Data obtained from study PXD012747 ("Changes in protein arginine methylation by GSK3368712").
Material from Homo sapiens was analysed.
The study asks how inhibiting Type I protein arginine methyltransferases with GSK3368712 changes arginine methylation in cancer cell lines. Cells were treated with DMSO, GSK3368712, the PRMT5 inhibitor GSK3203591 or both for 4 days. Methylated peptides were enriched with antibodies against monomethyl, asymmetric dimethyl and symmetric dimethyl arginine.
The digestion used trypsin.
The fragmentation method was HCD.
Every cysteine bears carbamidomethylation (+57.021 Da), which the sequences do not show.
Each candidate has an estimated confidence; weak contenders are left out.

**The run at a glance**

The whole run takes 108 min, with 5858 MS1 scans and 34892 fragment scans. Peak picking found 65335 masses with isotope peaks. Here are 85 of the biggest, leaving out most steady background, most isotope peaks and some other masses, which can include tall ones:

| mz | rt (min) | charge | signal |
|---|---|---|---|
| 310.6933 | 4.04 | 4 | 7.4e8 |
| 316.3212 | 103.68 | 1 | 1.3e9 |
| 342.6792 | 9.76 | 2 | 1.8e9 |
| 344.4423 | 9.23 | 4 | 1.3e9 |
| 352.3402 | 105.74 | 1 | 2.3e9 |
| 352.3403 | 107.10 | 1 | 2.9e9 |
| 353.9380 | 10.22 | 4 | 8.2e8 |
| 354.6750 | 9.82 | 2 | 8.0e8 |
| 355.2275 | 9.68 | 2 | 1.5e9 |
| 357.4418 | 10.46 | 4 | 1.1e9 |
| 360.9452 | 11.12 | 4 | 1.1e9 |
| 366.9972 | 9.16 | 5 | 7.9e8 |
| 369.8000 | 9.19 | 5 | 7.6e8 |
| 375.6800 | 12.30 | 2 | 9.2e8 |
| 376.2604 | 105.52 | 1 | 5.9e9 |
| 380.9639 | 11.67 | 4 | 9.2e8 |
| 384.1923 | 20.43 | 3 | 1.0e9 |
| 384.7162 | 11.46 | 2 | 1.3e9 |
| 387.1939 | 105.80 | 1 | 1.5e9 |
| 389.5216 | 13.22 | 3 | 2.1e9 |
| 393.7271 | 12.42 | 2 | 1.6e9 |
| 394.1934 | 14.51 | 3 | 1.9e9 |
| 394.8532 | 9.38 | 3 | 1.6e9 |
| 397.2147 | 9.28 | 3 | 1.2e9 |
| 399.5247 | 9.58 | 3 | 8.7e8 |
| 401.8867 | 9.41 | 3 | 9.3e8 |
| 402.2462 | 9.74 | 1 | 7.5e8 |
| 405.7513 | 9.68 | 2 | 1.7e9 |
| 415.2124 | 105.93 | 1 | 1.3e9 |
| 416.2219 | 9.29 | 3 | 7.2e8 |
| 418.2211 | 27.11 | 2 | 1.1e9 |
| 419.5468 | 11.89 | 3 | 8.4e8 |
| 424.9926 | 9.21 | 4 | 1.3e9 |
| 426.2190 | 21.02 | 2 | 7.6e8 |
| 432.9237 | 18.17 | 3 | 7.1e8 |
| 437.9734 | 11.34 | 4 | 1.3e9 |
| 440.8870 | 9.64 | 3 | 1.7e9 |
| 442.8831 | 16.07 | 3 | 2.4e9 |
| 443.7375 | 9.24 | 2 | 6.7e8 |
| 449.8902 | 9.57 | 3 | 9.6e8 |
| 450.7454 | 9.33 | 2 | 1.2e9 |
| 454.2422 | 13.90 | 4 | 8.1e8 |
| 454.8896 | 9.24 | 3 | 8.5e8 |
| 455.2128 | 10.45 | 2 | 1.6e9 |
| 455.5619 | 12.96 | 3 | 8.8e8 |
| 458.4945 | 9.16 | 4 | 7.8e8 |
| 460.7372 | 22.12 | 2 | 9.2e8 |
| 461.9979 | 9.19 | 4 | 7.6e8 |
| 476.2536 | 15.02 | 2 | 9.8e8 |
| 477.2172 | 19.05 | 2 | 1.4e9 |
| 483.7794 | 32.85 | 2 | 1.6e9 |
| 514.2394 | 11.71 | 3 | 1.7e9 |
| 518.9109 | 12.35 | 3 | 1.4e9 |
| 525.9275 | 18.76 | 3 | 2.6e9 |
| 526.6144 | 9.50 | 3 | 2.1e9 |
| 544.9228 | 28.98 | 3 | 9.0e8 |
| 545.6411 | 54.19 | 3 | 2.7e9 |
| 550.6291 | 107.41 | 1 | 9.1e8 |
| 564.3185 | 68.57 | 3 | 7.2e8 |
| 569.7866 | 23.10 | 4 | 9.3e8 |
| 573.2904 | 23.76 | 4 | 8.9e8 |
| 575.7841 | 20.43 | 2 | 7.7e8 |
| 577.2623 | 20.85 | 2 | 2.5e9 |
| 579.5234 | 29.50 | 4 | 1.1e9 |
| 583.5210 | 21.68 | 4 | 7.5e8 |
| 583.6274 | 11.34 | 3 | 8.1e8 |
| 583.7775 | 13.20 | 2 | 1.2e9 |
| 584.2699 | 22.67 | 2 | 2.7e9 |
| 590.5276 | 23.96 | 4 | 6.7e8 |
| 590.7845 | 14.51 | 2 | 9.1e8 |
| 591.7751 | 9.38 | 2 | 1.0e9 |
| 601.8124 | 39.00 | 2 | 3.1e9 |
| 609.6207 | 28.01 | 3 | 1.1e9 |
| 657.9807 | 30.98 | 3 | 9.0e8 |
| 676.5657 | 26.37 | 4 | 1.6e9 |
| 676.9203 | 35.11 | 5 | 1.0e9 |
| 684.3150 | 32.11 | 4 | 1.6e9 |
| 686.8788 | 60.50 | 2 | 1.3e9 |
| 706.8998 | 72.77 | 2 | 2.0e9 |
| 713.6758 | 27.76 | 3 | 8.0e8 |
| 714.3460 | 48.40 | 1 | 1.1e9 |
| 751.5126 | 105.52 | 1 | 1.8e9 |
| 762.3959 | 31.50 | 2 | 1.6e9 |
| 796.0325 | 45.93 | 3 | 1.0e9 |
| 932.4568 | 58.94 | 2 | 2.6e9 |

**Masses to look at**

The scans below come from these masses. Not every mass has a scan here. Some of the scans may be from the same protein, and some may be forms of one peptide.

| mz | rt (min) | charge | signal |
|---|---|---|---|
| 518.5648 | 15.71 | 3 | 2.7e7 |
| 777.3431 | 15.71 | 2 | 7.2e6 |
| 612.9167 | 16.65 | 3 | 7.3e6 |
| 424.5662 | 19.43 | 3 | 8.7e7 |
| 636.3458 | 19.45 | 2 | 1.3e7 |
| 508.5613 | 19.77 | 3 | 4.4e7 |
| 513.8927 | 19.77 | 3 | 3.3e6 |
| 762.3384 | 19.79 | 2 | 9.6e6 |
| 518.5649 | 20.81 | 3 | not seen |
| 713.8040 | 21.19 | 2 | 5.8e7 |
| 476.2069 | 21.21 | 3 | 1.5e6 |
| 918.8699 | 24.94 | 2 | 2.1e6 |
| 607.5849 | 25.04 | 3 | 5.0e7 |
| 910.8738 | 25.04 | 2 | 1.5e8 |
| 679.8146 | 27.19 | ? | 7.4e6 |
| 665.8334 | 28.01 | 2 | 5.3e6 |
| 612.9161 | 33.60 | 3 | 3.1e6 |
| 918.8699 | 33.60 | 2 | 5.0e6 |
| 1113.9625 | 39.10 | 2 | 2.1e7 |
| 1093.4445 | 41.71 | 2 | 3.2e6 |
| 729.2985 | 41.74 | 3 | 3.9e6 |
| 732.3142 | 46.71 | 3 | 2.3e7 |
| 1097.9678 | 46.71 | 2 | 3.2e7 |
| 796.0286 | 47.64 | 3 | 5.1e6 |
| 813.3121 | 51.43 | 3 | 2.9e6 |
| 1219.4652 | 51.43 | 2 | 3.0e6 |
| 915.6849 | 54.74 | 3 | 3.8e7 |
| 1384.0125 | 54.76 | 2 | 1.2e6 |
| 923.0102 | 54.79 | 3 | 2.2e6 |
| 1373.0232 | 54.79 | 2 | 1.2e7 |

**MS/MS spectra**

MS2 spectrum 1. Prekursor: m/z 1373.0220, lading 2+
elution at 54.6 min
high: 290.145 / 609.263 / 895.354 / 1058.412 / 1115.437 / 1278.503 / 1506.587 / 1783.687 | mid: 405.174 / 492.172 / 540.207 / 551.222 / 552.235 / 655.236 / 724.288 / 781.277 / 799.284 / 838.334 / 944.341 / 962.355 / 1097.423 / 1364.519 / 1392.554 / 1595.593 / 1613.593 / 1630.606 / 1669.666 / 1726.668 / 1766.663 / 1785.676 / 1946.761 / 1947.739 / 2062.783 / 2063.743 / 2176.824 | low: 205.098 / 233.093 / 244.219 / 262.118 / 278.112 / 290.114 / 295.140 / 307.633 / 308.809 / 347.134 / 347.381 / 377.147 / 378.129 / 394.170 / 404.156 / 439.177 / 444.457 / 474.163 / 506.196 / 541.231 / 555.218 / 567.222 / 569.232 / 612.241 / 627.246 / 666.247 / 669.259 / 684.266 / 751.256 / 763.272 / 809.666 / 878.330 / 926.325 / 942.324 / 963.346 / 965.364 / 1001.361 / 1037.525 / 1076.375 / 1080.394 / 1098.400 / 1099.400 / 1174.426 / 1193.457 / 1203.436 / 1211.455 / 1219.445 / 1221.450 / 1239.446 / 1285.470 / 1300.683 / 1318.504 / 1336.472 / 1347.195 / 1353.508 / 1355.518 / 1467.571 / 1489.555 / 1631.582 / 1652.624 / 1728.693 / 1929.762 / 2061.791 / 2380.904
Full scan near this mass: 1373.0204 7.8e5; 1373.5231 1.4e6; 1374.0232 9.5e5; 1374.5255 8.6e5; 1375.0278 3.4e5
Assignment: GSYGGFDDYGGYNNYGYGNDGFDDR (99%)
From: a variant or close relative of Heterogeneous nuclear ribonucleoprotein H3 (HNRNPH3, P31942)
Matched peaks:
y2 290.145
y3 405.174
y4 552.235
y5 609.263
y6 724.288
y7 838.334
y8 895.354
y9 1058.412
y10 1115.437
y11 1278.503
y12 1392.554
y13 1506.587
y14 1669.666
y15 1726.668
y16 1783.687
y17 1946.761
y18 2061.791
y19 2176.824
y21 2380.904
y22^2 1219.445
b6 569.232
b7 684.266
b8 799.284
b9 962.355
b11 1076.375
b12 1239.446
b13 1353.508
b14 1467.571
b15 1630.606
y8-NH3 878.330
y10-H2O 1097.423
y10-NH3 1098.400
y13-NH3 1489.555
y14-NH3 1652.624
y16-NH3 1766.663
y17-NH3 1929.762
y17-NH3^2 965.364
y19-NH3^2 1080.394
b3-H2O 290.114
b4-H2O 347.134
b5-H2O 404.156
b6-H2O 551.222
b7-H2O 666.247
b8-H2O 781.277
b9-H2O 944.341
b10-H2O 1001.361
b12-H2O 1221.450
b13-NH3 1336.472
b15-NH3 1613.593
precursor-NH3^2 1364.519
int. GF 205.098
int. GGF 262.118
int. YN 278.112
int. GGFD 377.147
int. FDD 378.129
int. YNNY 555.218
y10-NH3 M+1 1099.400

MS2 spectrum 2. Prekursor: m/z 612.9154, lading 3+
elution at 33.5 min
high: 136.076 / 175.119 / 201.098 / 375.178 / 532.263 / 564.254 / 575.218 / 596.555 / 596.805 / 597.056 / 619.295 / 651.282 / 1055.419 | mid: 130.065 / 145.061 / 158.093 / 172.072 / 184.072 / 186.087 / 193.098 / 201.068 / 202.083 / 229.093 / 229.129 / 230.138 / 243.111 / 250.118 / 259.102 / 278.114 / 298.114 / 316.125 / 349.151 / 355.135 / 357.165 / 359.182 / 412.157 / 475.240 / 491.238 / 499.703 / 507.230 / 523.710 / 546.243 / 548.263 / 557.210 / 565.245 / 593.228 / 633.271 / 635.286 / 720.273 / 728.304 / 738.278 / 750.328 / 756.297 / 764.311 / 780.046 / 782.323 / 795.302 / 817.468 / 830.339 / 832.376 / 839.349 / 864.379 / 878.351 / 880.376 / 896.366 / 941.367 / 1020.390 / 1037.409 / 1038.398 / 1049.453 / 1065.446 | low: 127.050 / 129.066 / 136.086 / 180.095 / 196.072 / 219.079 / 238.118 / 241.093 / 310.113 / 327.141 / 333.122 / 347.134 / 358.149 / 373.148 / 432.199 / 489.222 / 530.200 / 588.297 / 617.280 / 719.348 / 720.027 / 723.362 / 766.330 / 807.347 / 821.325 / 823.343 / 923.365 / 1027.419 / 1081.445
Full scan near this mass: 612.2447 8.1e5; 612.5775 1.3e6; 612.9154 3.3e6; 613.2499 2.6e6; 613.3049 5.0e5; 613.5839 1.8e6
Assignment: GGGGSGGYYGQGGMSGGGW(+31.99)R (85%)
From: Heterogeneous nuclear ribonucleoprotein H3 (HNRNPH3, P31942)
Matched peaks:
y1 175.119
y4 507.230
y5 564.254
y6 651.282
y7 782.323
y8 839.349
y9 896.366
y11 1081.445
b3 172.072
b4 229.093
b5 316.125
b6 373.148
b8 593.228
b9 756.297
b11 941.367
b13 1055.419
y1-NH3 158.093
y2-H2O 375.178
y3-H2O 432.199
y4-H2O 489.222
y6-H2O 633.271
y7-H2O 764.311
y8-H2O 821.325
y9-H2O 878.351
b5-H2O 298.114
b6-H2O 355.135
b7-H2O 412.157
b8-H2O 575.218
b9-H2O 738.278
b10-H2O 795.302
b11-H2O 923.365
b13-H2O 1037.409
b13-NH3 1038.398
a4 201.098
a9 728.304
a13 1027.419
int. GGS-H2O 184.072
int. GGS 202.083
int. GQG 243.111
int. GGGS 259.102
int. GGY 278.114
int. GGW(+31.99) 333.122
int. YGQ 349.151
imm Y 136.076

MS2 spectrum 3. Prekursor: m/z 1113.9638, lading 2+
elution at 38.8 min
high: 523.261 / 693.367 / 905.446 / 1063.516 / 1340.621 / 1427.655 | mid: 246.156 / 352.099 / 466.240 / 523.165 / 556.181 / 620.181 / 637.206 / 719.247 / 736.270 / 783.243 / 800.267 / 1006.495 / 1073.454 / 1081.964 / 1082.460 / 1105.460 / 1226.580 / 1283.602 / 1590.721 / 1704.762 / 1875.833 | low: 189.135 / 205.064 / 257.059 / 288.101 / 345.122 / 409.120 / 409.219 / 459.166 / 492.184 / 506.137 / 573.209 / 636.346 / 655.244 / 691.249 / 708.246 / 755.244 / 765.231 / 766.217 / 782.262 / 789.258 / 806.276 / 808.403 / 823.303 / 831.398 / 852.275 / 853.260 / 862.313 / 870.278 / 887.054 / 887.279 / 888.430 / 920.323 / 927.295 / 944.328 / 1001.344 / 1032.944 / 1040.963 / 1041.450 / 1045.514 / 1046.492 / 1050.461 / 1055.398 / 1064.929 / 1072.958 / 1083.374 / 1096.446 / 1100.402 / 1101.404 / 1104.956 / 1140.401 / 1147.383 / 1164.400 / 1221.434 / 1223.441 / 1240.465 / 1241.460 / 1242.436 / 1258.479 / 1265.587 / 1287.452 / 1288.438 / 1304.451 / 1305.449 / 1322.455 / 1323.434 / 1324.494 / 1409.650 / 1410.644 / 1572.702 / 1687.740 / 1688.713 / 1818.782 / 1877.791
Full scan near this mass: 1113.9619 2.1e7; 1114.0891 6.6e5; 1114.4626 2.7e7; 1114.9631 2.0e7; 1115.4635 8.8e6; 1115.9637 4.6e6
Assignment: M(+15.99)GM(+15.99)GNNYSGGYGTPDGLGGYGR(+14.02) (99%)
From: Heterogeneous nuclear ribonucleoprotein H3 (HNRNPH3, P31942)
Matched peaks:
y1 189.135
y2 246.156
y3 409.219
y4 466.240
y5 523.261
y6 636.346
y7 693.367
y9 905.446
y10 1006.495
y11 1063.516
y12 1226.580
y13 1283.602
y14 1340.621
y15 1427.655
y16 1590.721
y17 1704.762
y19 1875.833
b2 205.064
b3 352.099
b4 409.120
b5 523.165
b6 637.206
b7 800.267
b9 944.328
b10 1001.344
b11 1164.400
b12 1221.434
y11-H2O 1045.514
y11-NH3 1046.492
y13-H2O 1265.587
y15-H2O 1409.650
y16-H2O 1572.702
y17-NH3 1687.740
b3-CH4SO 288.101
b4-CH4SO 345.122
b5-CH4SO 459.166
b5-NH3 506.137
b6-CH4SO 573.209
b6-NH3 620.181
b7-CH4SO 736.270
b7-H2O 782.262
b7-NH3 783.243
b8-CH4SO 823.303
b8-NH3 870.278
b9-NH3 927.295
b11-CH4SO 1100.402
b11-NH3 1147.383
b13-CH4SO 1258.479
b13-NH3 1305.449
precursor-CH4SO^2 1081.964
precursor-H2O^2 1104.956
precursor-CH4SO^2 M+1 1082.460
b11-CH4SO M+1 1101.404
y15-H2O M+1 1410.644

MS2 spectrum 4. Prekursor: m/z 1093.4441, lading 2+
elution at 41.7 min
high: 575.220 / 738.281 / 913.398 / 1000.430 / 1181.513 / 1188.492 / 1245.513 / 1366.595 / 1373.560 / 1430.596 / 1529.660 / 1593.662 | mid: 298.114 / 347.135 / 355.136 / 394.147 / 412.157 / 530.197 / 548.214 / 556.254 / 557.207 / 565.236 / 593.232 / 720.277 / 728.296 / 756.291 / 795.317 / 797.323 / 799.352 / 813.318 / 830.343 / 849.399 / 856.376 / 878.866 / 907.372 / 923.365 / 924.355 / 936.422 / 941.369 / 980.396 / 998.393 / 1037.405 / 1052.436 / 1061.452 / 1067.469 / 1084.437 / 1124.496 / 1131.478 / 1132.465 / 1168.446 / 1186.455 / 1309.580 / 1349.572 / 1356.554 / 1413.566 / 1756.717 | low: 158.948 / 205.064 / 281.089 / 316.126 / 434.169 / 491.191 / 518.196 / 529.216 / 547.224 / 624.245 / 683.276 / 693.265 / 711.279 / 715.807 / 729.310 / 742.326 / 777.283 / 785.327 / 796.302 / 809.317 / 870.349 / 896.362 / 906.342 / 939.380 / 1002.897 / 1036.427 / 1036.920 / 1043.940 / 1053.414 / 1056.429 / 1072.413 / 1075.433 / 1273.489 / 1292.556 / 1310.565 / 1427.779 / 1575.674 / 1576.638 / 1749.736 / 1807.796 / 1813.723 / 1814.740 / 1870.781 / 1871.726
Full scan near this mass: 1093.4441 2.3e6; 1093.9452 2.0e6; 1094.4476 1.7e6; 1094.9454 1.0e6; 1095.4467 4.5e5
Against scan 2, the neutral mass is about 349.15 Da heavier. Shared peaks include scan 2's b5, b8, b9 and b11. Shifted by that mass: scan 2's y4 to 856.376 (y7 here), y5 to 913.398 (y8 here), y6 to 1000.430 (y9 here), y7 to 1131.478 (y10 here), y8 to 1188.492 (y11 here).
Assignment: GGGGSGGYYGQGGMSGGGWR(+14.02)GM(+15.99)Y (99%)
From: Heterogeneous nuclear ribonucleoprotein H3 (HNRNPH3, P31942)
Matched peaks:
y4 556.254
y5 742.326
y6 799.352
y7 856.376
y8 913.398
y9 1000.430
y10 1131.478
y11 1188.492
y12 1245.513
y13 1373.560
y14 1430.596
y14^2 715.807
y15 1593.662
y15^2 797.323
y16 1756.717
y16^2 878.866
y17 1813.723
y17^2 907.372
y18 1870.781
y21^2 1036.427
b5 316.126
b8 593.232
b9 756.291
b10 813.318
b11 941.369
b12 998.393
b14 1186.455
b15 1273.489
b22^2 1002.897
y8-CH4SO 849.399
y8-NH3 896.362
y10-CH4SO 1067.469
y11-CH4SO 1124.496
y12-CH4SO 1181.513
y13-CH4SO 1309.580
y13-NH3 1356.554
y14-CH4SO 1366.595
y14-NH3 1413.566
y15-CH4SO 1529.660
y15-H2O 1575.674
y15-NH3 1576.638
y16-NH3^2 870.349
y17-CH4SO 1749.736
y22-NH3^2 1056.429
b5-H2O 298.114
b6-H2O 355.136
b7-H2O 412.157
b8-H2O 575.220
b9-H2O 738.281
b10-H2O 795.317
b11-H2O 923.365
b11-NH3 924.355
b12-H2O 980.396
b13-H2O 1037.405
b14-H2O 1168.446
a8 565.236
a9 728.296
precursor-H2O^2 1084.437
int. GM(+15.99) 205.064
y21^2 M+1 1036.920
y17 M+1 1814.740

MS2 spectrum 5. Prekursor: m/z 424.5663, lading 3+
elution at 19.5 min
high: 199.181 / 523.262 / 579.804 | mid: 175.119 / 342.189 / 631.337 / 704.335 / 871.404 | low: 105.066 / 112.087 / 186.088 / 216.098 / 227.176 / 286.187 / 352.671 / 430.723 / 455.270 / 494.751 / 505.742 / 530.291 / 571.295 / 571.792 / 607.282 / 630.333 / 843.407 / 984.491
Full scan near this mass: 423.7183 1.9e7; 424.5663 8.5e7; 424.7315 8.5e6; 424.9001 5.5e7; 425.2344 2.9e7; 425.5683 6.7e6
Assignment: LLGQRPGPYDR (99%)
From: Heterogeneous nuclear ribonucleoprotein H3 (HNRNPH3, P31942)
Matched peaks:
y1 175.119
y5 607.282
y6 704.335
y6^2 352.671
y7^2 430.723
y8^2 494.751
y9^2 523.262
y10^2 579.804
b2 227.176
y7-NH3 843.407
y10-NH3^2 571.295
a2 199.181
int. GQ 186.088
int. GQR 342.189
int. LGQR 455.270
imm R-NH3 112.087
y10-NH3^2 M+1 571.792

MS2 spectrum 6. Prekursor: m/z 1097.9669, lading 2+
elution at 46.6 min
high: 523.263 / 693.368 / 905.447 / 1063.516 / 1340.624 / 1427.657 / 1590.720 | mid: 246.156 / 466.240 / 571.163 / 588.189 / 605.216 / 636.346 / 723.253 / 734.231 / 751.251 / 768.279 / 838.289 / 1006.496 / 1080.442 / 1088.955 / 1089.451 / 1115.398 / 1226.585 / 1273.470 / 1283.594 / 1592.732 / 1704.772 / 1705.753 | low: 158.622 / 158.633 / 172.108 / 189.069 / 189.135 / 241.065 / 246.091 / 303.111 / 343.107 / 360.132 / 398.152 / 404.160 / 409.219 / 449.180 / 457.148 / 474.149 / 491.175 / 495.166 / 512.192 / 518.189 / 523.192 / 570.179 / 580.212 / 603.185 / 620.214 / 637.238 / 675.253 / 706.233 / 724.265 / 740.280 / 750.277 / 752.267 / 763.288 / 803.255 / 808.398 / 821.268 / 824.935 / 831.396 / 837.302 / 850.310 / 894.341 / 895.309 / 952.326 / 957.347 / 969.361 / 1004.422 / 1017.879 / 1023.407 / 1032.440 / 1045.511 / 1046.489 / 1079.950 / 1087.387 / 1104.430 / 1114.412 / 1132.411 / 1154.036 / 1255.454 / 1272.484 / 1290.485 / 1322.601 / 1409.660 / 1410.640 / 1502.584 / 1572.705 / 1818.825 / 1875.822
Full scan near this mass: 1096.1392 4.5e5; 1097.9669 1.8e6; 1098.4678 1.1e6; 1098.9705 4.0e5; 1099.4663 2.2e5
Relative to scan 3, the neutral mass is about 31.99 Da lighter. The peaks in common include scan 3's y11, y12, y13, y14, y15, y16, y17 and y19. Moved by the same mass: that scan's b5 to 491.175, b6 to 605.216, b7 to 768.279, b10 to 969.361, b11 to 1132.411.
Assignment: MGMGNNYSGGYGTPDGLGGYGR(+14.02) (99%)
From: Heterogeneous nuclear ribonucleoprotein H3 (HNRNPH3, P31942)
Matched peaks:
y1 189.135
y2 246.156
y3 409.219
y4 466.240
y5 523.263
y6 636.346
y7 693.368
y8 808.398
y9 905.447
y10 1006.496
y11 1063.516
y12 1226.585
y13 1283.594
y14 1340.624
y15 1427.657
y16 1590.720
y17 1704.772
y18 1818.825
y19 1875.822
y21^2 1032.440
b2 189.069
b5 491.175
b6 605.216
b7 768.279
b10 969.361
b11 1132.411
b13 1290.485
b15 1502.584
y1-NH3 172.108
y11-H2O 1045.511
y11-NH3 1046.489
y14-H2O 1322.601
y15-H2O 1409.660
y15-NH3 1410.640
y16-H2O 1572.705
b5-NH3 474.149
b6-NH3 588.189
b7-H2O 750.277
b7-NH3 751.251
b8-H2O 837.302
b8-NH3 838.289
b9-NH3 895.309
b10-NH3 952.326
b11-H2O 1114.412
b11-NH3 1115.398
b13-H2O 1272.484
b13-NH3 1273.470
a7 740.280
a11 1104.430
precursor-H2O^2 1088.955
precursor-NH3^2 1089.451
int. GMG 246.091
int. MGN 303.111
int. GMGN 360.132
int. GNNY 449.180

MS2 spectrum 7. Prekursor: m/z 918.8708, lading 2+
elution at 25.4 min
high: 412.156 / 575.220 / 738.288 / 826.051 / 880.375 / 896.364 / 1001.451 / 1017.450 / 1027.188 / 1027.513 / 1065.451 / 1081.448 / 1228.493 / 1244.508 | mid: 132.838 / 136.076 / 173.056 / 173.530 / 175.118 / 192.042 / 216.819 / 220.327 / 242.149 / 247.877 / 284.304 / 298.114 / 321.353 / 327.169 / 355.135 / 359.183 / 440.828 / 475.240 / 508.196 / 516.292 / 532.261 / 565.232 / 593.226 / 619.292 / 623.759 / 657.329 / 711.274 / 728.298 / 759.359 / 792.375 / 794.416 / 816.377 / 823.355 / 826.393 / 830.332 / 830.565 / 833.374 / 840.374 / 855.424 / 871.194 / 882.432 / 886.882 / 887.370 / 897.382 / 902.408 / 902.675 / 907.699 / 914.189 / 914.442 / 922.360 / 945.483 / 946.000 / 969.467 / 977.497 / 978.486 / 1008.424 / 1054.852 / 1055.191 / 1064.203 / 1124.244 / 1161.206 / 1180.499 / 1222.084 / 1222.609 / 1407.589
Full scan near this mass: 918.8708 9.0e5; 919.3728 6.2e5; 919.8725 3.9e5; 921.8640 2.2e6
Assignment: GGGGSGGYYGQGGM(+31.99)SGGGWR (40%)
From: Heterogeneous nuclear ribonucleoprotein H3 (HNRNPH3, P31942), if the peptide is right
Matched peaks:
y1 175.118
y4 475.240
y5 532.261
y6 619.292
y9 896.364
y11 1081.448
y12 1244.508
b8 593.226
b5-H2O 298.114
b6-H2O 355.135
b7-H2O 412.156
b8-H2O 575.220
b9-H2O 738.288
a8 565.232
imm Y 136.076

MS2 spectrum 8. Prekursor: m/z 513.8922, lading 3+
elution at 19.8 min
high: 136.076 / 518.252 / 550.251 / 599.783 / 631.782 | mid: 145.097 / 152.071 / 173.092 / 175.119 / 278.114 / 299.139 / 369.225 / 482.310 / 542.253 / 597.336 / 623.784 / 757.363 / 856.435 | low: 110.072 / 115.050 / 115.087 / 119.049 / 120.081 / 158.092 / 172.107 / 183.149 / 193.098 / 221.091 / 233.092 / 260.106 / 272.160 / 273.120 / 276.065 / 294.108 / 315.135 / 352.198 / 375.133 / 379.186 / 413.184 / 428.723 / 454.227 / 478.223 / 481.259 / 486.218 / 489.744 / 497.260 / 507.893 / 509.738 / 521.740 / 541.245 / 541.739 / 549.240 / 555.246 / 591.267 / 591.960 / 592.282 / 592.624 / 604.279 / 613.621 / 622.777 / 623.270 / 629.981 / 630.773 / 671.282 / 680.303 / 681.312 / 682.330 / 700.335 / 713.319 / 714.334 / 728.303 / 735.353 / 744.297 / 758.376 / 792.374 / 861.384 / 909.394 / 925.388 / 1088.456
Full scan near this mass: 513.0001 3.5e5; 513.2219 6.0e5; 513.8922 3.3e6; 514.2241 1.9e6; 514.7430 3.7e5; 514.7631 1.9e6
Assignment: GGYYGAGR(+14.02)GSM(+15.99)YDR (99%)
From: Heterogeneous nuclear ribonucleoprotein H3 (HNRNPH3, P31942)
Matched peaks:
y1 175.119
y6 744.297
y8^2 486.218
y9^2 521.740
y10^2 550.251
y11^2 631.782
y12^2 713.319
b2 115.050
b3 278.114
y1-NH3 158.092
y2-NH3 273.120
y6-CH4SO 680.303
y9-CH4SO^2 489.744
y10-CH4SO^2 518.252
y10-H2O^2 541.245
y10-NH3^2 541.739
y11-CH4SO^2 599.783
y11-H2O^2 622.777
y11-NH3^2 623.270
y12-CH4SO^2 681.312
b3-H2O 260.106
precursor-H2O^3 507.893
int. GY-CO 193.098
int. GY 221.091
imm Y 136.076
Likely also present: TAVCDIPPR, 2+, precursor 514.76. Ions: b2 173.092, b3 272.160, y3 369.225, y4 482.310, y5 597.336, y6 757.363, y7 856.435

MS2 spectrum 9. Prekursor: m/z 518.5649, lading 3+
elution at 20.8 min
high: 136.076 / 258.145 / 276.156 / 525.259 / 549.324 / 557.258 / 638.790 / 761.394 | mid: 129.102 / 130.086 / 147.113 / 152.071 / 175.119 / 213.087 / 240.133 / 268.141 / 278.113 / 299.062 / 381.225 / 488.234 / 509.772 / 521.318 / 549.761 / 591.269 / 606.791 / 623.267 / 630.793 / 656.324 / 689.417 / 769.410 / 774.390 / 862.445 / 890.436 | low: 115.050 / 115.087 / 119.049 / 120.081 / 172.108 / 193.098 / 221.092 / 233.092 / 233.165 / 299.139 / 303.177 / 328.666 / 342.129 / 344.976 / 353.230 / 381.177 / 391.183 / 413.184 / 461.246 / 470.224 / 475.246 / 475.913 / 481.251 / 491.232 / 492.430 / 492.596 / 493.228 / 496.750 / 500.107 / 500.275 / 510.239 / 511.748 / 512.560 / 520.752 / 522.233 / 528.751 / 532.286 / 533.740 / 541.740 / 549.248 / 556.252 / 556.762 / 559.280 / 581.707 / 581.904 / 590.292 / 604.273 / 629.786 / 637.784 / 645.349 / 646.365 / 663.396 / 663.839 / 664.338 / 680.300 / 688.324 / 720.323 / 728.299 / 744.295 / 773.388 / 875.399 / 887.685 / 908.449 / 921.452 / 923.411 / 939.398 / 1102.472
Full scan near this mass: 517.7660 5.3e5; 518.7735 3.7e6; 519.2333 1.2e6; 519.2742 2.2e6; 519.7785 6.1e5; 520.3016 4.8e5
Compared with scan 8, the neutral mass is about 14.02 Da heavier. Recurring here: scan 8's b2, b3, y1 and y6. Shifted by that mass, divided by the ion's charge: scan 8's y8^2 to 493.228, y9^2 to 528.751, y10^2 to 557.258, y11^2 to 638.790, y12^2 to 720.323.
Assignment: GGYYGAGR(+28.03)GSM(+15.99)YDR (85%)
From: Heterogeneous nuclear ribonucleoprotein H3 (HNRNPH3, P31942)
Matched peaks:
y1 175.119
y6 744.295
y8^2 493.228
y9^2 528.751
y10^2 557.258
y11^2 638.790
y12^2 720.323
b2 115.050
b3 278.113
y6-CH4SO 680.300
y8-CH4SO 921.452
y9-CH4SO^2 496.750
y10-CH4SO^2 525.259
y11-CH4SO^2 606.791
y11-H2O^2 629.786
y12-CH4SO^2 688.324
precursor-H2O^3 512.560
imm Y 136.076

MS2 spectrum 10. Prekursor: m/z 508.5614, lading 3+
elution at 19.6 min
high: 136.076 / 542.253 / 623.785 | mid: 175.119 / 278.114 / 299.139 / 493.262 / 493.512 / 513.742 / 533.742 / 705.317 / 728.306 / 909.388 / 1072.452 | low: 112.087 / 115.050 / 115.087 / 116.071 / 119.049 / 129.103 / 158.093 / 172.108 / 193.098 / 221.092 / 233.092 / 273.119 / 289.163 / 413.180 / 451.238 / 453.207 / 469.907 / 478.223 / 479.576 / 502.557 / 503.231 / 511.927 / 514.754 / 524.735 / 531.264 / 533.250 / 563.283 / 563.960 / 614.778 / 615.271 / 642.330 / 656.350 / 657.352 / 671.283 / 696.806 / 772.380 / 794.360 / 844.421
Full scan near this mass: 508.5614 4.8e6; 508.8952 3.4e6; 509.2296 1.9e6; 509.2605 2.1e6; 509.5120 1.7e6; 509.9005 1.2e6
Against scan 8, this peptide measures about 15.99 Da lighter. The peaks in common include scan 8's b2, b3 and y1. Shifted by that mass, divided by the ion's charge: scan 8's y6 to 728.306, y8^2 to 478.223, y9^2 to 513.742, y10^2 to 542.253, y11^2 to 623.785.
Assignment: GGYYGAGR(+14.02)GSMYDR (99%)
From: Heterogeneous nuclear ribonucleoprotein H3 (HNRNPH3, P31942)
Matched peaks:
y1 175.119
y3 453.207
y5 671.283
y6 728.306
y8^2 478.223
y9^2 513.742
y10^2 542.253
y11^2 623.785
y12^2 705.317
b2 115.050
b3 278.114
y1-NH3 158.093
y2-NH3 273.119
y10-H2O^2 533.250
y10-NH3^2 533.742
y11-H2O^2 614.778
y11-NH3^2 615.271
y12-NH3^2 696.806
precursor-H2O^3 502.557
int. GY-CO 193.098
int. GY 221.092
imm R-NH3 112.087
imm Y 136.076

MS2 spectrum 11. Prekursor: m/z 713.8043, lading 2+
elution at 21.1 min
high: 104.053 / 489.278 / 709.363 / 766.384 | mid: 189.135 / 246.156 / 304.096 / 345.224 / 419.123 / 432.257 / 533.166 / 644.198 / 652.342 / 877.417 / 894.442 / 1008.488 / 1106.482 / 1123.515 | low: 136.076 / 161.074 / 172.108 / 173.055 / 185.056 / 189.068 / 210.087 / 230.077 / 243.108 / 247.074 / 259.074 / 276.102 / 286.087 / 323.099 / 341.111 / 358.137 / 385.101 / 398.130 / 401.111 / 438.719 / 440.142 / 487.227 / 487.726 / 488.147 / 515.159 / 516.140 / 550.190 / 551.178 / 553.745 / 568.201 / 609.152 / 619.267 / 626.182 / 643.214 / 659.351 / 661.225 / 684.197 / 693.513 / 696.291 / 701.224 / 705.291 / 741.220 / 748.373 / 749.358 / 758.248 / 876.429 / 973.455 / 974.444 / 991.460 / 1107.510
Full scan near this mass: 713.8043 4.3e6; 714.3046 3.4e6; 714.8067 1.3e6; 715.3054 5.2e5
Assignment: DGMDNQGGYGSVGR(+14.02) (99%)
From: Heterogeneous nuclear ribonucleoprotein H3 (HNRNPH3, P31942)
Matched peaks:
y1 189.135
y2 246.156
y3 345.224
y4 432.257
y5 489.278
y6 652.342
y7 709.363
y8 766.384
y9 894.442
y10 1008.488
y11 1123.515
b2 173.055
b3 304.096
b4 419.123
b5 533.166
b6 661.225
y1-NH3 172.108
y8-H2O 748.373
y8-NH3 749.358
y9-H2O 876.429
y9-NH3 877.417
y9-H2O^2 438.719
y10-NH3 991.460
y11-NH3 1106.482
y11-NH3^2 553.745
y12-NH3^2 619.267
b3-H2O 286.087
b4-H2O 401.111
b5-H2O 515.159
b5-NH3 516.140
b6-H2O 643.214
b6-NH3 644.198
b7-NH3 701.224
b8-NH3 758.248
a3 276.102
precursor-NH3^2 705.291
int. GM-CO 161.074
int. GM 189.068
int. DN 230.077
int. NQ 243.108
int. MD 247.074
int. DNQ 358.137
imm M 104.053
imm Y 136.076

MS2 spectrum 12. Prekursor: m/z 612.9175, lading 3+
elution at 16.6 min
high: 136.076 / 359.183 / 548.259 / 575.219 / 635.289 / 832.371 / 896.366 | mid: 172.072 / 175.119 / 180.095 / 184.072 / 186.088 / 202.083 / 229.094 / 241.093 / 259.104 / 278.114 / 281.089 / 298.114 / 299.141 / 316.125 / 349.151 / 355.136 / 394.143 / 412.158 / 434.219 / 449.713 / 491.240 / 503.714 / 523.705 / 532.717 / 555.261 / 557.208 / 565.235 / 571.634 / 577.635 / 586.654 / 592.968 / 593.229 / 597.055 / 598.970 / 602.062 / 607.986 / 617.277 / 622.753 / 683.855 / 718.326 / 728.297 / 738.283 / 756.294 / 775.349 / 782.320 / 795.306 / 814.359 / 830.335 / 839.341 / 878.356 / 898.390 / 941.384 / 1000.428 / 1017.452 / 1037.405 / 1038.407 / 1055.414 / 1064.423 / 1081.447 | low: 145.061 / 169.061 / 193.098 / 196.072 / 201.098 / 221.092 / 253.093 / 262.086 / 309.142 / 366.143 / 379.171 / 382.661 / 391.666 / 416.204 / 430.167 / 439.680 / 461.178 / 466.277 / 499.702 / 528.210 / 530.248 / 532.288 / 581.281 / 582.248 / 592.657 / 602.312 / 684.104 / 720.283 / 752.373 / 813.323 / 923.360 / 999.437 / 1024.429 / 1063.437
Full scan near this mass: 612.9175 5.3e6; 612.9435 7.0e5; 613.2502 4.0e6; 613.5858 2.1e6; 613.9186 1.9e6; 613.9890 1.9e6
Same precursor as scan 2, but 17 min earlier. A modification may sit on another residue here, which would move the fragments between the two sites. Recurring here: that scan's b9, b11, b13, y1, y7, y8, y9 and y11.
Assignment: GGGGSGGYYGQGGM(+15.99)SGGGW(+15.99)R (75%)
From: Heterogeneous nuclear ribonucleoprotein H3 (HNRNPH3, P31942), if the peptide is right
Matched peaks:
y1 175.119
y3 434.219
y4 491.240
y5 548.259
y6 635.289
y7 782.320
y7^2 391.666
y8 839.341
y9 896.366
y10 1024.429
y11 1081.447
y12^2 622.753
b3 172.072
b4 229.094
b5 316.125
b7 430.167
b8 593.229
b9 756.294
b10 813.323
b11 941.384
b13 1055.414
y2-H2O 359.183
y3-H2O 416.204
y6-H2O 617.277
y6-H2O^2 309.142
y7-CH4SO 718.326
y7-H2O^2 382.661
y8-CH4SO 775.349
y9-CH4SO 832.371
y9-H2O 878.356
y9-H2O^2 439.680
y10-H2O^2 503.714
y11-CH4SO 1017.452
y11-H2O 1063.437
y11-NH3 1064.423
y11-NH3^2 532.717
b5-H2O 298.114
b6-H2O 355.136
b7-H2O 412.158
b8-H2O 575.219
b9-H2O 738.283
b10-H2O 795.306
b11-H2O 923.360
b13-H2O 1037.405
b13-NH3 1038.407
a4 201.098
a8 565.235
a9 728.297
int. GS 145.061
int. GGS-H2O 184.072
int. GQ 186.088
int. GY-CO 193.098
int. GGS 202.083
int. GY 221.092
int. GGGS 259.104
int. GGM(+15.99) 262.086
int. GGY 278.114
int. YGQ 349.151
imm Y 136.076

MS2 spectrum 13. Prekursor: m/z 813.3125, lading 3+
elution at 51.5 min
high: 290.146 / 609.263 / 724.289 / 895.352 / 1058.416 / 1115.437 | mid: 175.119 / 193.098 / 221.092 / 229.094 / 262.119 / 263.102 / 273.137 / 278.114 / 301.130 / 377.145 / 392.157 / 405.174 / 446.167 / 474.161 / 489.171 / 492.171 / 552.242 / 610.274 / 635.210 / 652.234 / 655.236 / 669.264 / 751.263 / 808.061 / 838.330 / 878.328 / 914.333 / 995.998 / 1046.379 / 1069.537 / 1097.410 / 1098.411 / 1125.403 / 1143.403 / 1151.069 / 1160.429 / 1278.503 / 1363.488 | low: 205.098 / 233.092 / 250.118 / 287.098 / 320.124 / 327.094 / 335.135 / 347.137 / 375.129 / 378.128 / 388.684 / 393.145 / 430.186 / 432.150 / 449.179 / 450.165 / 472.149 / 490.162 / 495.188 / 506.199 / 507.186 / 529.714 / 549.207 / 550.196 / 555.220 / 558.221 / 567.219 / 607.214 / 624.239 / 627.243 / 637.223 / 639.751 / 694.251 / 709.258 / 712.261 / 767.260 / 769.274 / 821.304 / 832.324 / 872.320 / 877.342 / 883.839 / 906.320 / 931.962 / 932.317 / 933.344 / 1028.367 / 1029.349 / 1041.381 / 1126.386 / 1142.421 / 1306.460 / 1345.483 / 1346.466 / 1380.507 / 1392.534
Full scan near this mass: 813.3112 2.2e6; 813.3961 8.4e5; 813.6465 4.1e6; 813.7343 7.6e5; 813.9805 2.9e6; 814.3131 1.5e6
Against scan 1, this peptide measures about 307.11 Da lighter. The peaks in common include that scan's y5, y6, y7, y8, y9, y10, y11 and y12. Moved by the same mass: that scan's b6 to 262.119 (b3 here), b7 to 377.145 (b4 here), b8 to 492.171 (b5 here), b9 to 655.236 (b6 here), b11 to 769.274 (b8 here).
Assignment: GGFDDYGGYNNYGYGNDGFDDR (99%)
From: Heterogeneous nuclear ribonucleoprotein H3 (HNRNPH3, P31942)
Matched peaks:
y1 175.119
y2 290.146
y3 405.174
y4 552.242
y5 609.263
y6 724.289
y7 838.330
y8 895.352
y9 1058.416
y9^2 529.714
y10 1115.437
y10^2 558.221
y11 1278.503
y11^2 639.751
y12 1392.534
b3 262.119
b4 377.145
b5 492.171
b6 655.236
b7 712.261
b8 769.274
b10 1046.379
b11 1160.429
b13 1380.507
y7-NH3 821.304
y8-H2O 877.342
y8-NH3 878.328
y9-NH3 1041.381
y10-NH3 1098.411
y16-NH3^2 883.839
b5-H2O 474.161
b6-H2O 637.223
b7-H2O 694.251
b8-H2O 751.263
b9-H2O 914.333
b10-H2O 1028.367
b10-NH3 1029.349
b11-H2O 1142.421
b11-NH3 1143.403
b12-NH3 1306.460
b13-NH3 1363.488
a6 627.243
int. YG-CO 193.098
int. GF 205.098
int. YG 221.092
int. NN 229.094
int. YN-CO 250.118
int. FD 263.102
int. YN 278.114
int. GND 287.098
int. GFD 320.124
int. GYN 335.135
int. FDD 378.128
int. YNN 392.157
int. GYNN 449.179
int. YGND 450.165
int. YNNY 555.220

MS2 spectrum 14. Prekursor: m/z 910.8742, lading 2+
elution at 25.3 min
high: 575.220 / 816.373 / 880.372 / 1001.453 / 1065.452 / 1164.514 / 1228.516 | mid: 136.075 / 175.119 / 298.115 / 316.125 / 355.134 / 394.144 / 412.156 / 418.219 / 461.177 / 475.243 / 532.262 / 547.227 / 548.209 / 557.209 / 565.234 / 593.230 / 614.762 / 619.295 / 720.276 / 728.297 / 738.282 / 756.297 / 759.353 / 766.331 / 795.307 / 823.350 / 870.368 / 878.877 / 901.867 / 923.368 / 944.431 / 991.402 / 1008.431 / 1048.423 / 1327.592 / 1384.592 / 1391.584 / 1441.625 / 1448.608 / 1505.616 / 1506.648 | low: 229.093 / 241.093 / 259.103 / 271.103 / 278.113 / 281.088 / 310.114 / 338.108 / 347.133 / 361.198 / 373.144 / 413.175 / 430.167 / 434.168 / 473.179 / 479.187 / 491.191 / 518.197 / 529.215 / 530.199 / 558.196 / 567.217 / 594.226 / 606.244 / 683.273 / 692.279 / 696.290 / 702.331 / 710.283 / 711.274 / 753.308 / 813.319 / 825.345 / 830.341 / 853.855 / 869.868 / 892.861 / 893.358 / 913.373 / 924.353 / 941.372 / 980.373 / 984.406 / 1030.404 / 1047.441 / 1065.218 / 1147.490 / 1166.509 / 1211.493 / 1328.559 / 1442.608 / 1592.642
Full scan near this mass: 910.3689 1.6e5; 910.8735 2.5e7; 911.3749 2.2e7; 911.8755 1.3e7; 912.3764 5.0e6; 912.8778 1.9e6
Against scan 2, this peptide measures about 15.99 Da lighter. The peaks in common include scan 2's b4, b5, b6, b8, b9, b11 and y1. Shifted by that mass: scan 2's y7 to 766.331, y8 to 823.350, y9 to 880.372, y11 to 1065.452.
Assignment: GGGGSGGYYGQGGM(+15.99)SGGGWR (99%)
From: Heterogeneous nuclear ribonucleoprotein H3 (HNRNPH3, P31942)
Matched peaks:
y1 175.119
y2 361.198
y3 418.219
y4 475.243
y5 532.262
y6 619.295
y7 766.331
y8 823.350
y9 880.372
y10 1008.431
y11 1065.452
y12 1228.516
y12^2 614.762
y13 1391.584
y13^2 696.290
y14 1448.608
y15 1505.616
y15^2 753.308
y16 1592.642
y17^2 825.345
y18^2 853.855
b4 229.093
b5 316.125
b6 373.144
b7 430.167
b8 593.230
b9 756.297
b10 813.319
b11 941.372
y7-CH4SO 702.331
y8-CH4SO 759.353
y9-CH4SO 816.373
y10-CH4SO 944.431
y10-NH3 991.402
y11-CH4SO 1001.453
y11-H2O 1047.441
y11-NH3 1048.423
y12-CH4SO 1164.514
y12-NH3 1211.493
y12-NH3^2 606.244
y14-CH4SO 1384.592
y15-CH4SO 1441.625
b5-H2O 298.115
b6-H2O 355.134
b7-H2O 412.156
b8-H2O 575.220
b9-H2O 738.282
b10-H2O 795.307
b11-H2O 923.368
b11-NH3 924.353
b12-H2O 980.373
a8 565.234
a9 728.297
a11 913.373
precursor-CH4SO^2 878.877
precursor-H2O^2 901.867
int. GGGS 259.103
int. GGY 278.113
imm Y 136.075

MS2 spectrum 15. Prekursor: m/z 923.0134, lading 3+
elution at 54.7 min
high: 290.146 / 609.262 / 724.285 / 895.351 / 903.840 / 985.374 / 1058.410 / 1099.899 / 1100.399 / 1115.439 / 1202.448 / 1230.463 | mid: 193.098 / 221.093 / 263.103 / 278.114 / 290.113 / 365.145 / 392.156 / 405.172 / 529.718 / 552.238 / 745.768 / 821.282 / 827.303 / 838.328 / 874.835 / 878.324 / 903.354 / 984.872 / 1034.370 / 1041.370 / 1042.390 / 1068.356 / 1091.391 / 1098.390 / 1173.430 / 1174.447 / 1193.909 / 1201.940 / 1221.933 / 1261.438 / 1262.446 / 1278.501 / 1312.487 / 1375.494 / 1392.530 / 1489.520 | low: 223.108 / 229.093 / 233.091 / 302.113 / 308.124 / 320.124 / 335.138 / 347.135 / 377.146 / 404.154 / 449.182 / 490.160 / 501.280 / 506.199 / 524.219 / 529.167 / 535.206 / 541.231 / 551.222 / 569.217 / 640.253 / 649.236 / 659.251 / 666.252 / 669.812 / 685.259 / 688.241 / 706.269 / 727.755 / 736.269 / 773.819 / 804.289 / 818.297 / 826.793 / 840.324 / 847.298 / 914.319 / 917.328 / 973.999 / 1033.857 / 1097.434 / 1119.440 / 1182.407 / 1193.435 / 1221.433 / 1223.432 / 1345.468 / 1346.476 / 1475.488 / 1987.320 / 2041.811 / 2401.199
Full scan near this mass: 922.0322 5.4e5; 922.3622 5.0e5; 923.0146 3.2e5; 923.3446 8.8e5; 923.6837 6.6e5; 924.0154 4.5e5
Relative to scan 1, this peptide measures about 21.99 Da heavier. Recurring here: that scan's y5, y6, y7, y8, y9, y10, y11 and y12. Moved by the same mass, divided by the ion's charge: that scan's b8 to 821.282, b12 to 1261.438, b13 to 1375.494, y22^2 to 1230.463.
Assignment: GSYGGFDDYGGYNNYGYGNDGFDDR and a sodium ion in place of a proton (+21.982 Da), position not fixed by the fragments (90%)
From: a variant or close relative of Heterogeneous nuclear ribonucleoprotein H3 (HNRNPH3, P31942)
Matched peaks:
y2 290.146
y3 405.172
y4 552.238
y5 609.262
y6 724.285
y7 838.328
y8 895.351
y9 1058.410
y9^2 529.718
y10 1115.439
y11 1278.501
y12 1392.530
y18^2 1042.390
y19^2 1099.899
y20^2 1173.430
y21^2 1201.940
y22^2 1230.463
b3 308.124
b4 365.145
b8 821.282
b10 1041.370
b11 1098.390
b12 1261.438
b13 1375.494
b14 1489.520
y4-NH3 535.206
y6-H2O 706.269
y8-NH3 878.324
y10-H2O 1097.434
y18-NH3^2 1033.857
y19-NH3^2 1091.391
y21-NH3^2 1193.435
y22-H2O^2 1221.433
y22-NH3^2 1221.933
y24-H2O^2 1346.476
b3-H2O 290.113
b4-H2O 347.135
b5-H2O 404.154
b6-H2O 551.222
b7-H2O 666.252
precursor-NH3^3 917.328
int. YG-CO 193.098
int. YG 221.093
int. NN 229.093
int. FD 263.103
int. YN 278.114
int. GFD 320.124
int. GGFD 377.146
int. YNN 392.156
y19^2 M+1 1100.399
y21^2 M+1 1202.448

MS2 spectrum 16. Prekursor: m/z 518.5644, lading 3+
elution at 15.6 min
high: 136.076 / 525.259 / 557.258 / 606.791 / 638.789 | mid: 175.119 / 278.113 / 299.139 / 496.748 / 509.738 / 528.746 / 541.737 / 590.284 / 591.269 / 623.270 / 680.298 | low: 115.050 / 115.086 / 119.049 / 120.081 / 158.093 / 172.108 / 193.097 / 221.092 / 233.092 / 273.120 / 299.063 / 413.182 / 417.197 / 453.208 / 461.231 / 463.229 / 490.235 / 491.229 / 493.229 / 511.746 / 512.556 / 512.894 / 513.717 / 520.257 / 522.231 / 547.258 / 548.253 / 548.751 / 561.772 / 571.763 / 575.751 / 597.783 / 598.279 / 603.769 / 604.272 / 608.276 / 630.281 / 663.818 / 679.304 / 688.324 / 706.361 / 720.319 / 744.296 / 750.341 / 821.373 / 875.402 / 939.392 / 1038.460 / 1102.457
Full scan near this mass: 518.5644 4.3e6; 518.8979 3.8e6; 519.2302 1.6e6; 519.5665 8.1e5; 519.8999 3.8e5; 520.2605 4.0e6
Same precursor as scan 9, but 5 min earlier. Recurring here: scan 9's b3, y1, y6, y8^2, y9^2, y10^2, y11^2 and y12^2.
Assignment: GGYYGAGR(+28.03)GSM(+15.99)YDR (90%)
From: Heterogeneous nuclear ribonucleoprotein H3 (HNRNPH3, P31942)
Matched peaks:
y1 175.119
y3 453.208
y6 744.296
y8^2 493.229
y9^2 528.746
y10^2 557.258
y11^2 638.789
y12^2 720.319
b2 115.050
b3 278.113
y1-NH3 158.093
y2-NH3 273.120
y6-CH4SO 680.298
y8-CH4SO^2 461.231
y9-CH4SO^2 496.748
y10-CH4SO^2 525.259
y10-H2O^2 548.253
y11-CH4SO^2 606.791
y11-NH3^2 630.281
y12-CH4SO^2 688.324
precursor-H2O^3 512.556
int. GY-CO 193.097
int. GY 221.092
imm Y 136.076
precursor-H2O^3 M+1 512.894
y10-H2O^2 M+1 548.751

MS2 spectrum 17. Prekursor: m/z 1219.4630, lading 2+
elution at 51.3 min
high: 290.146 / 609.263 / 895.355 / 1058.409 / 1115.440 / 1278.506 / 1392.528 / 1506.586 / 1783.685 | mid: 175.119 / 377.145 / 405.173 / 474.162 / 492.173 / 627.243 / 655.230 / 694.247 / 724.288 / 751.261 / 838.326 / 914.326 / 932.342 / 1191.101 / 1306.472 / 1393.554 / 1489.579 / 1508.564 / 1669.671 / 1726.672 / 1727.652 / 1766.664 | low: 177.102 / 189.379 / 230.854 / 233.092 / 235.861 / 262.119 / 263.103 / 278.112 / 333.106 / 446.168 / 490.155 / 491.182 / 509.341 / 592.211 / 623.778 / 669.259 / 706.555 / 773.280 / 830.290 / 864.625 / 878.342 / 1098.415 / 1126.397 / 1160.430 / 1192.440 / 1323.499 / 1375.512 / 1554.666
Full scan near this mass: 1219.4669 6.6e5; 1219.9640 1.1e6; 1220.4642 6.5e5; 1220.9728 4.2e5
The same neutral mass as scan 13, at another charge and at about the same time. Recurring here: scan 13's y5, y6, y7, y8, y9, y10, y11 and y12.
Assignment: GGFDDYGGYNNYGYGNDGFDDR (99%)
From: Heterogeneous nuclear ribonucleoprotein H3 (HNRNPH3, P31942)
Matched peaks:
y1 175.119
y2 290.146
y3 405.173
y5 609.263
y6 724.288
y7 838.326
y8 895.355
y9 1058.409
y10 1115.440
y11 1278.506
y12 1392.528
y13 1506.586
y14 1669.671
y15 1726.672
y16 1783.685
b3 262.119
b4 377.145
b5 492.173
b6 655.230
b9 932.342
b11 1160.430
b12 1323.499
y10-NH3 1098.415
y12-NH3 1375.512
y13-NH3 1489.579
y16-NH3 1766.664
b5-H2O 474.162
b7-H2O 694.247
b8-H2O 751.261
b9-H2O 914.326
b12-NH3 1306.472
a6 627.243
int. FD 263.103
int. YN 278.112

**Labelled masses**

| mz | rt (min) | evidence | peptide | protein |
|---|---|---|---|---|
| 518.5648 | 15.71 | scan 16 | GGYYGAGR(+28.03)GSM(+15.99)YDR | HNRNPH3 |
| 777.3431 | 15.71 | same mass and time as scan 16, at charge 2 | GGYYGAGR(+28.03)GSM(+15.99)YDR | HNRNPH3 |
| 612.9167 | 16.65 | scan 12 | GGGGSGGYYGQGGM(+15.99)SGGGW(+15.99)R (uncertain) | HNRNPH3, if the peptide is right |
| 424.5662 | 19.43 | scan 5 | LLGQRPGPYDR | HNRNPH3 |
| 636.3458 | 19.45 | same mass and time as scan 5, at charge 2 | LLGQRPGPYDR | HNRNPH3 |
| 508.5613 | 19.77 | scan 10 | GGYYGAGR(+14.02)GSMYDR | HNRNPH3 |
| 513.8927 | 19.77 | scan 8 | GGYYGAGR(+14.02)GSM(+15.99)YDR | HNRNPH3 |
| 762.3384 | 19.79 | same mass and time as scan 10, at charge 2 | GGYYGAGR(+14.02)GSMYDR | HNRNPH3 |
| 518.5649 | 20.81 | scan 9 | GGYYGAGR(+28.03)GSM(+15.99)YDR | HNRNPH3 |
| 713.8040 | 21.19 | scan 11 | DGMDNQGGYGSVGR(+14.02) | HNRNPH3 |
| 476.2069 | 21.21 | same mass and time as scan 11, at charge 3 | DGMDNQGGYGSVGR(+14.02) | HNRNPH3 |
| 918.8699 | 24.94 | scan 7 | GGGGSGGYYGQGGM(+31.99)SGGGWR (only a guess) | HNRNPH3, if the peptide is right |
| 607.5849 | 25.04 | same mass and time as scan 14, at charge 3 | GGGGSGGYYGQGGM(+15.99)SGGGWR | HNRNPH3 |
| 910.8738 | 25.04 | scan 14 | GGGGSGGYYGQGGM(+15.99)SGGGWR | HNRNPH3 |
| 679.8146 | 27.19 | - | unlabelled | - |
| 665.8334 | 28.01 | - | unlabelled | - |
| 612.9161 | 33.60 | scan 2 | GGGGSGGYYGQGGMSGGGW(+31.99)R | HNRNPH3 |
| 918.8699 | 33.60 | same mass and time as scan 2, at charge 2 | GGGGSGGYYGQGGMSGGGW(+31.99)R | HNRNPH3 |
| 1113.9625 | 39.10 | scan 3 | M(+15.99)GM(+15.99)GNNYSGGYGTPDGLGGYGR(+14.02) | HNRNPH3 |
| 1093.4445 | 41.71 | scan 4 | GGGGSGGYYGQGGMSGGGWR(+14.02)GM(+15.99)Y | HNRNPH3 |
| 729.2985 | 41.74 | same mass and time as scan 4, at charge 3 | GGGGSGGYYGQGGMSGGGWR(+14.02)GM(+15.99)Y | HNRNPH3 |
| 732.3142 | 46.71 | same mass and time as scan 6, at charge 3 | MGMGNNYSGGYGTPDGLGGYGR(+14.02) | HNRNPH3 |
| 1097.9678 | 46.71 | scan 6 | MGMGNNYSGGYGTPDGLGGYGR(+14.02) | HNRNPH3 |
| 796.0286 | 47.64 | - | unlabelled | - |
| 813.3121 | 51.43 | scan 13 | GGFDDYGGYNNYGYGNDGFDDR | HNRNPH3 |
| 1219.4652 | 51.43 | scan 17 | GGFDDYGGYNNYGYGNDGFDDR | HNRNPH3 |
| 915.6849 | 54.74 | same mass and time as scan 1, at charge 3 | GSYGGFDDYGGYNNYGYGNDGFDDR | a variant or close relative of HNRNPH3 |
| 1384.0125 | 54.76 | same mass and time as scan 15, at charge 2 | GSYGGFDDYGGYNNYGYGNDGFDDR, carrying a sodium ion in place of a proton (+21.982 Da) at an undetermined site | a variant or close relative of HNRNPH3 |
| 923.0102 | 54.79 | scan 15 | GSYGGFDDYGGYNNYGYGNDGFDDR with a sodium ion in place of a proton (+21.982 Da) (unlocalised) | a variant or close relative of HNRNPH3 |
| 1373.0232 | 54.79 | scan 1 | GSYGGFDDYGGYNNYGYGNDGFDDR | a variant or close relative of HNRNPH3 |

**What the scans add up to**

- Scans 1, 2, 3, 4, 5, 6, 8, 9, 10, 11, 13, 14, 15, 16 and 17: 8 peptides of Heterogeneous nuclear ribonucleoprotein H3 (HNRNPH3, P31942) or of its close relatives. Scans 7 and 12 may belong here too.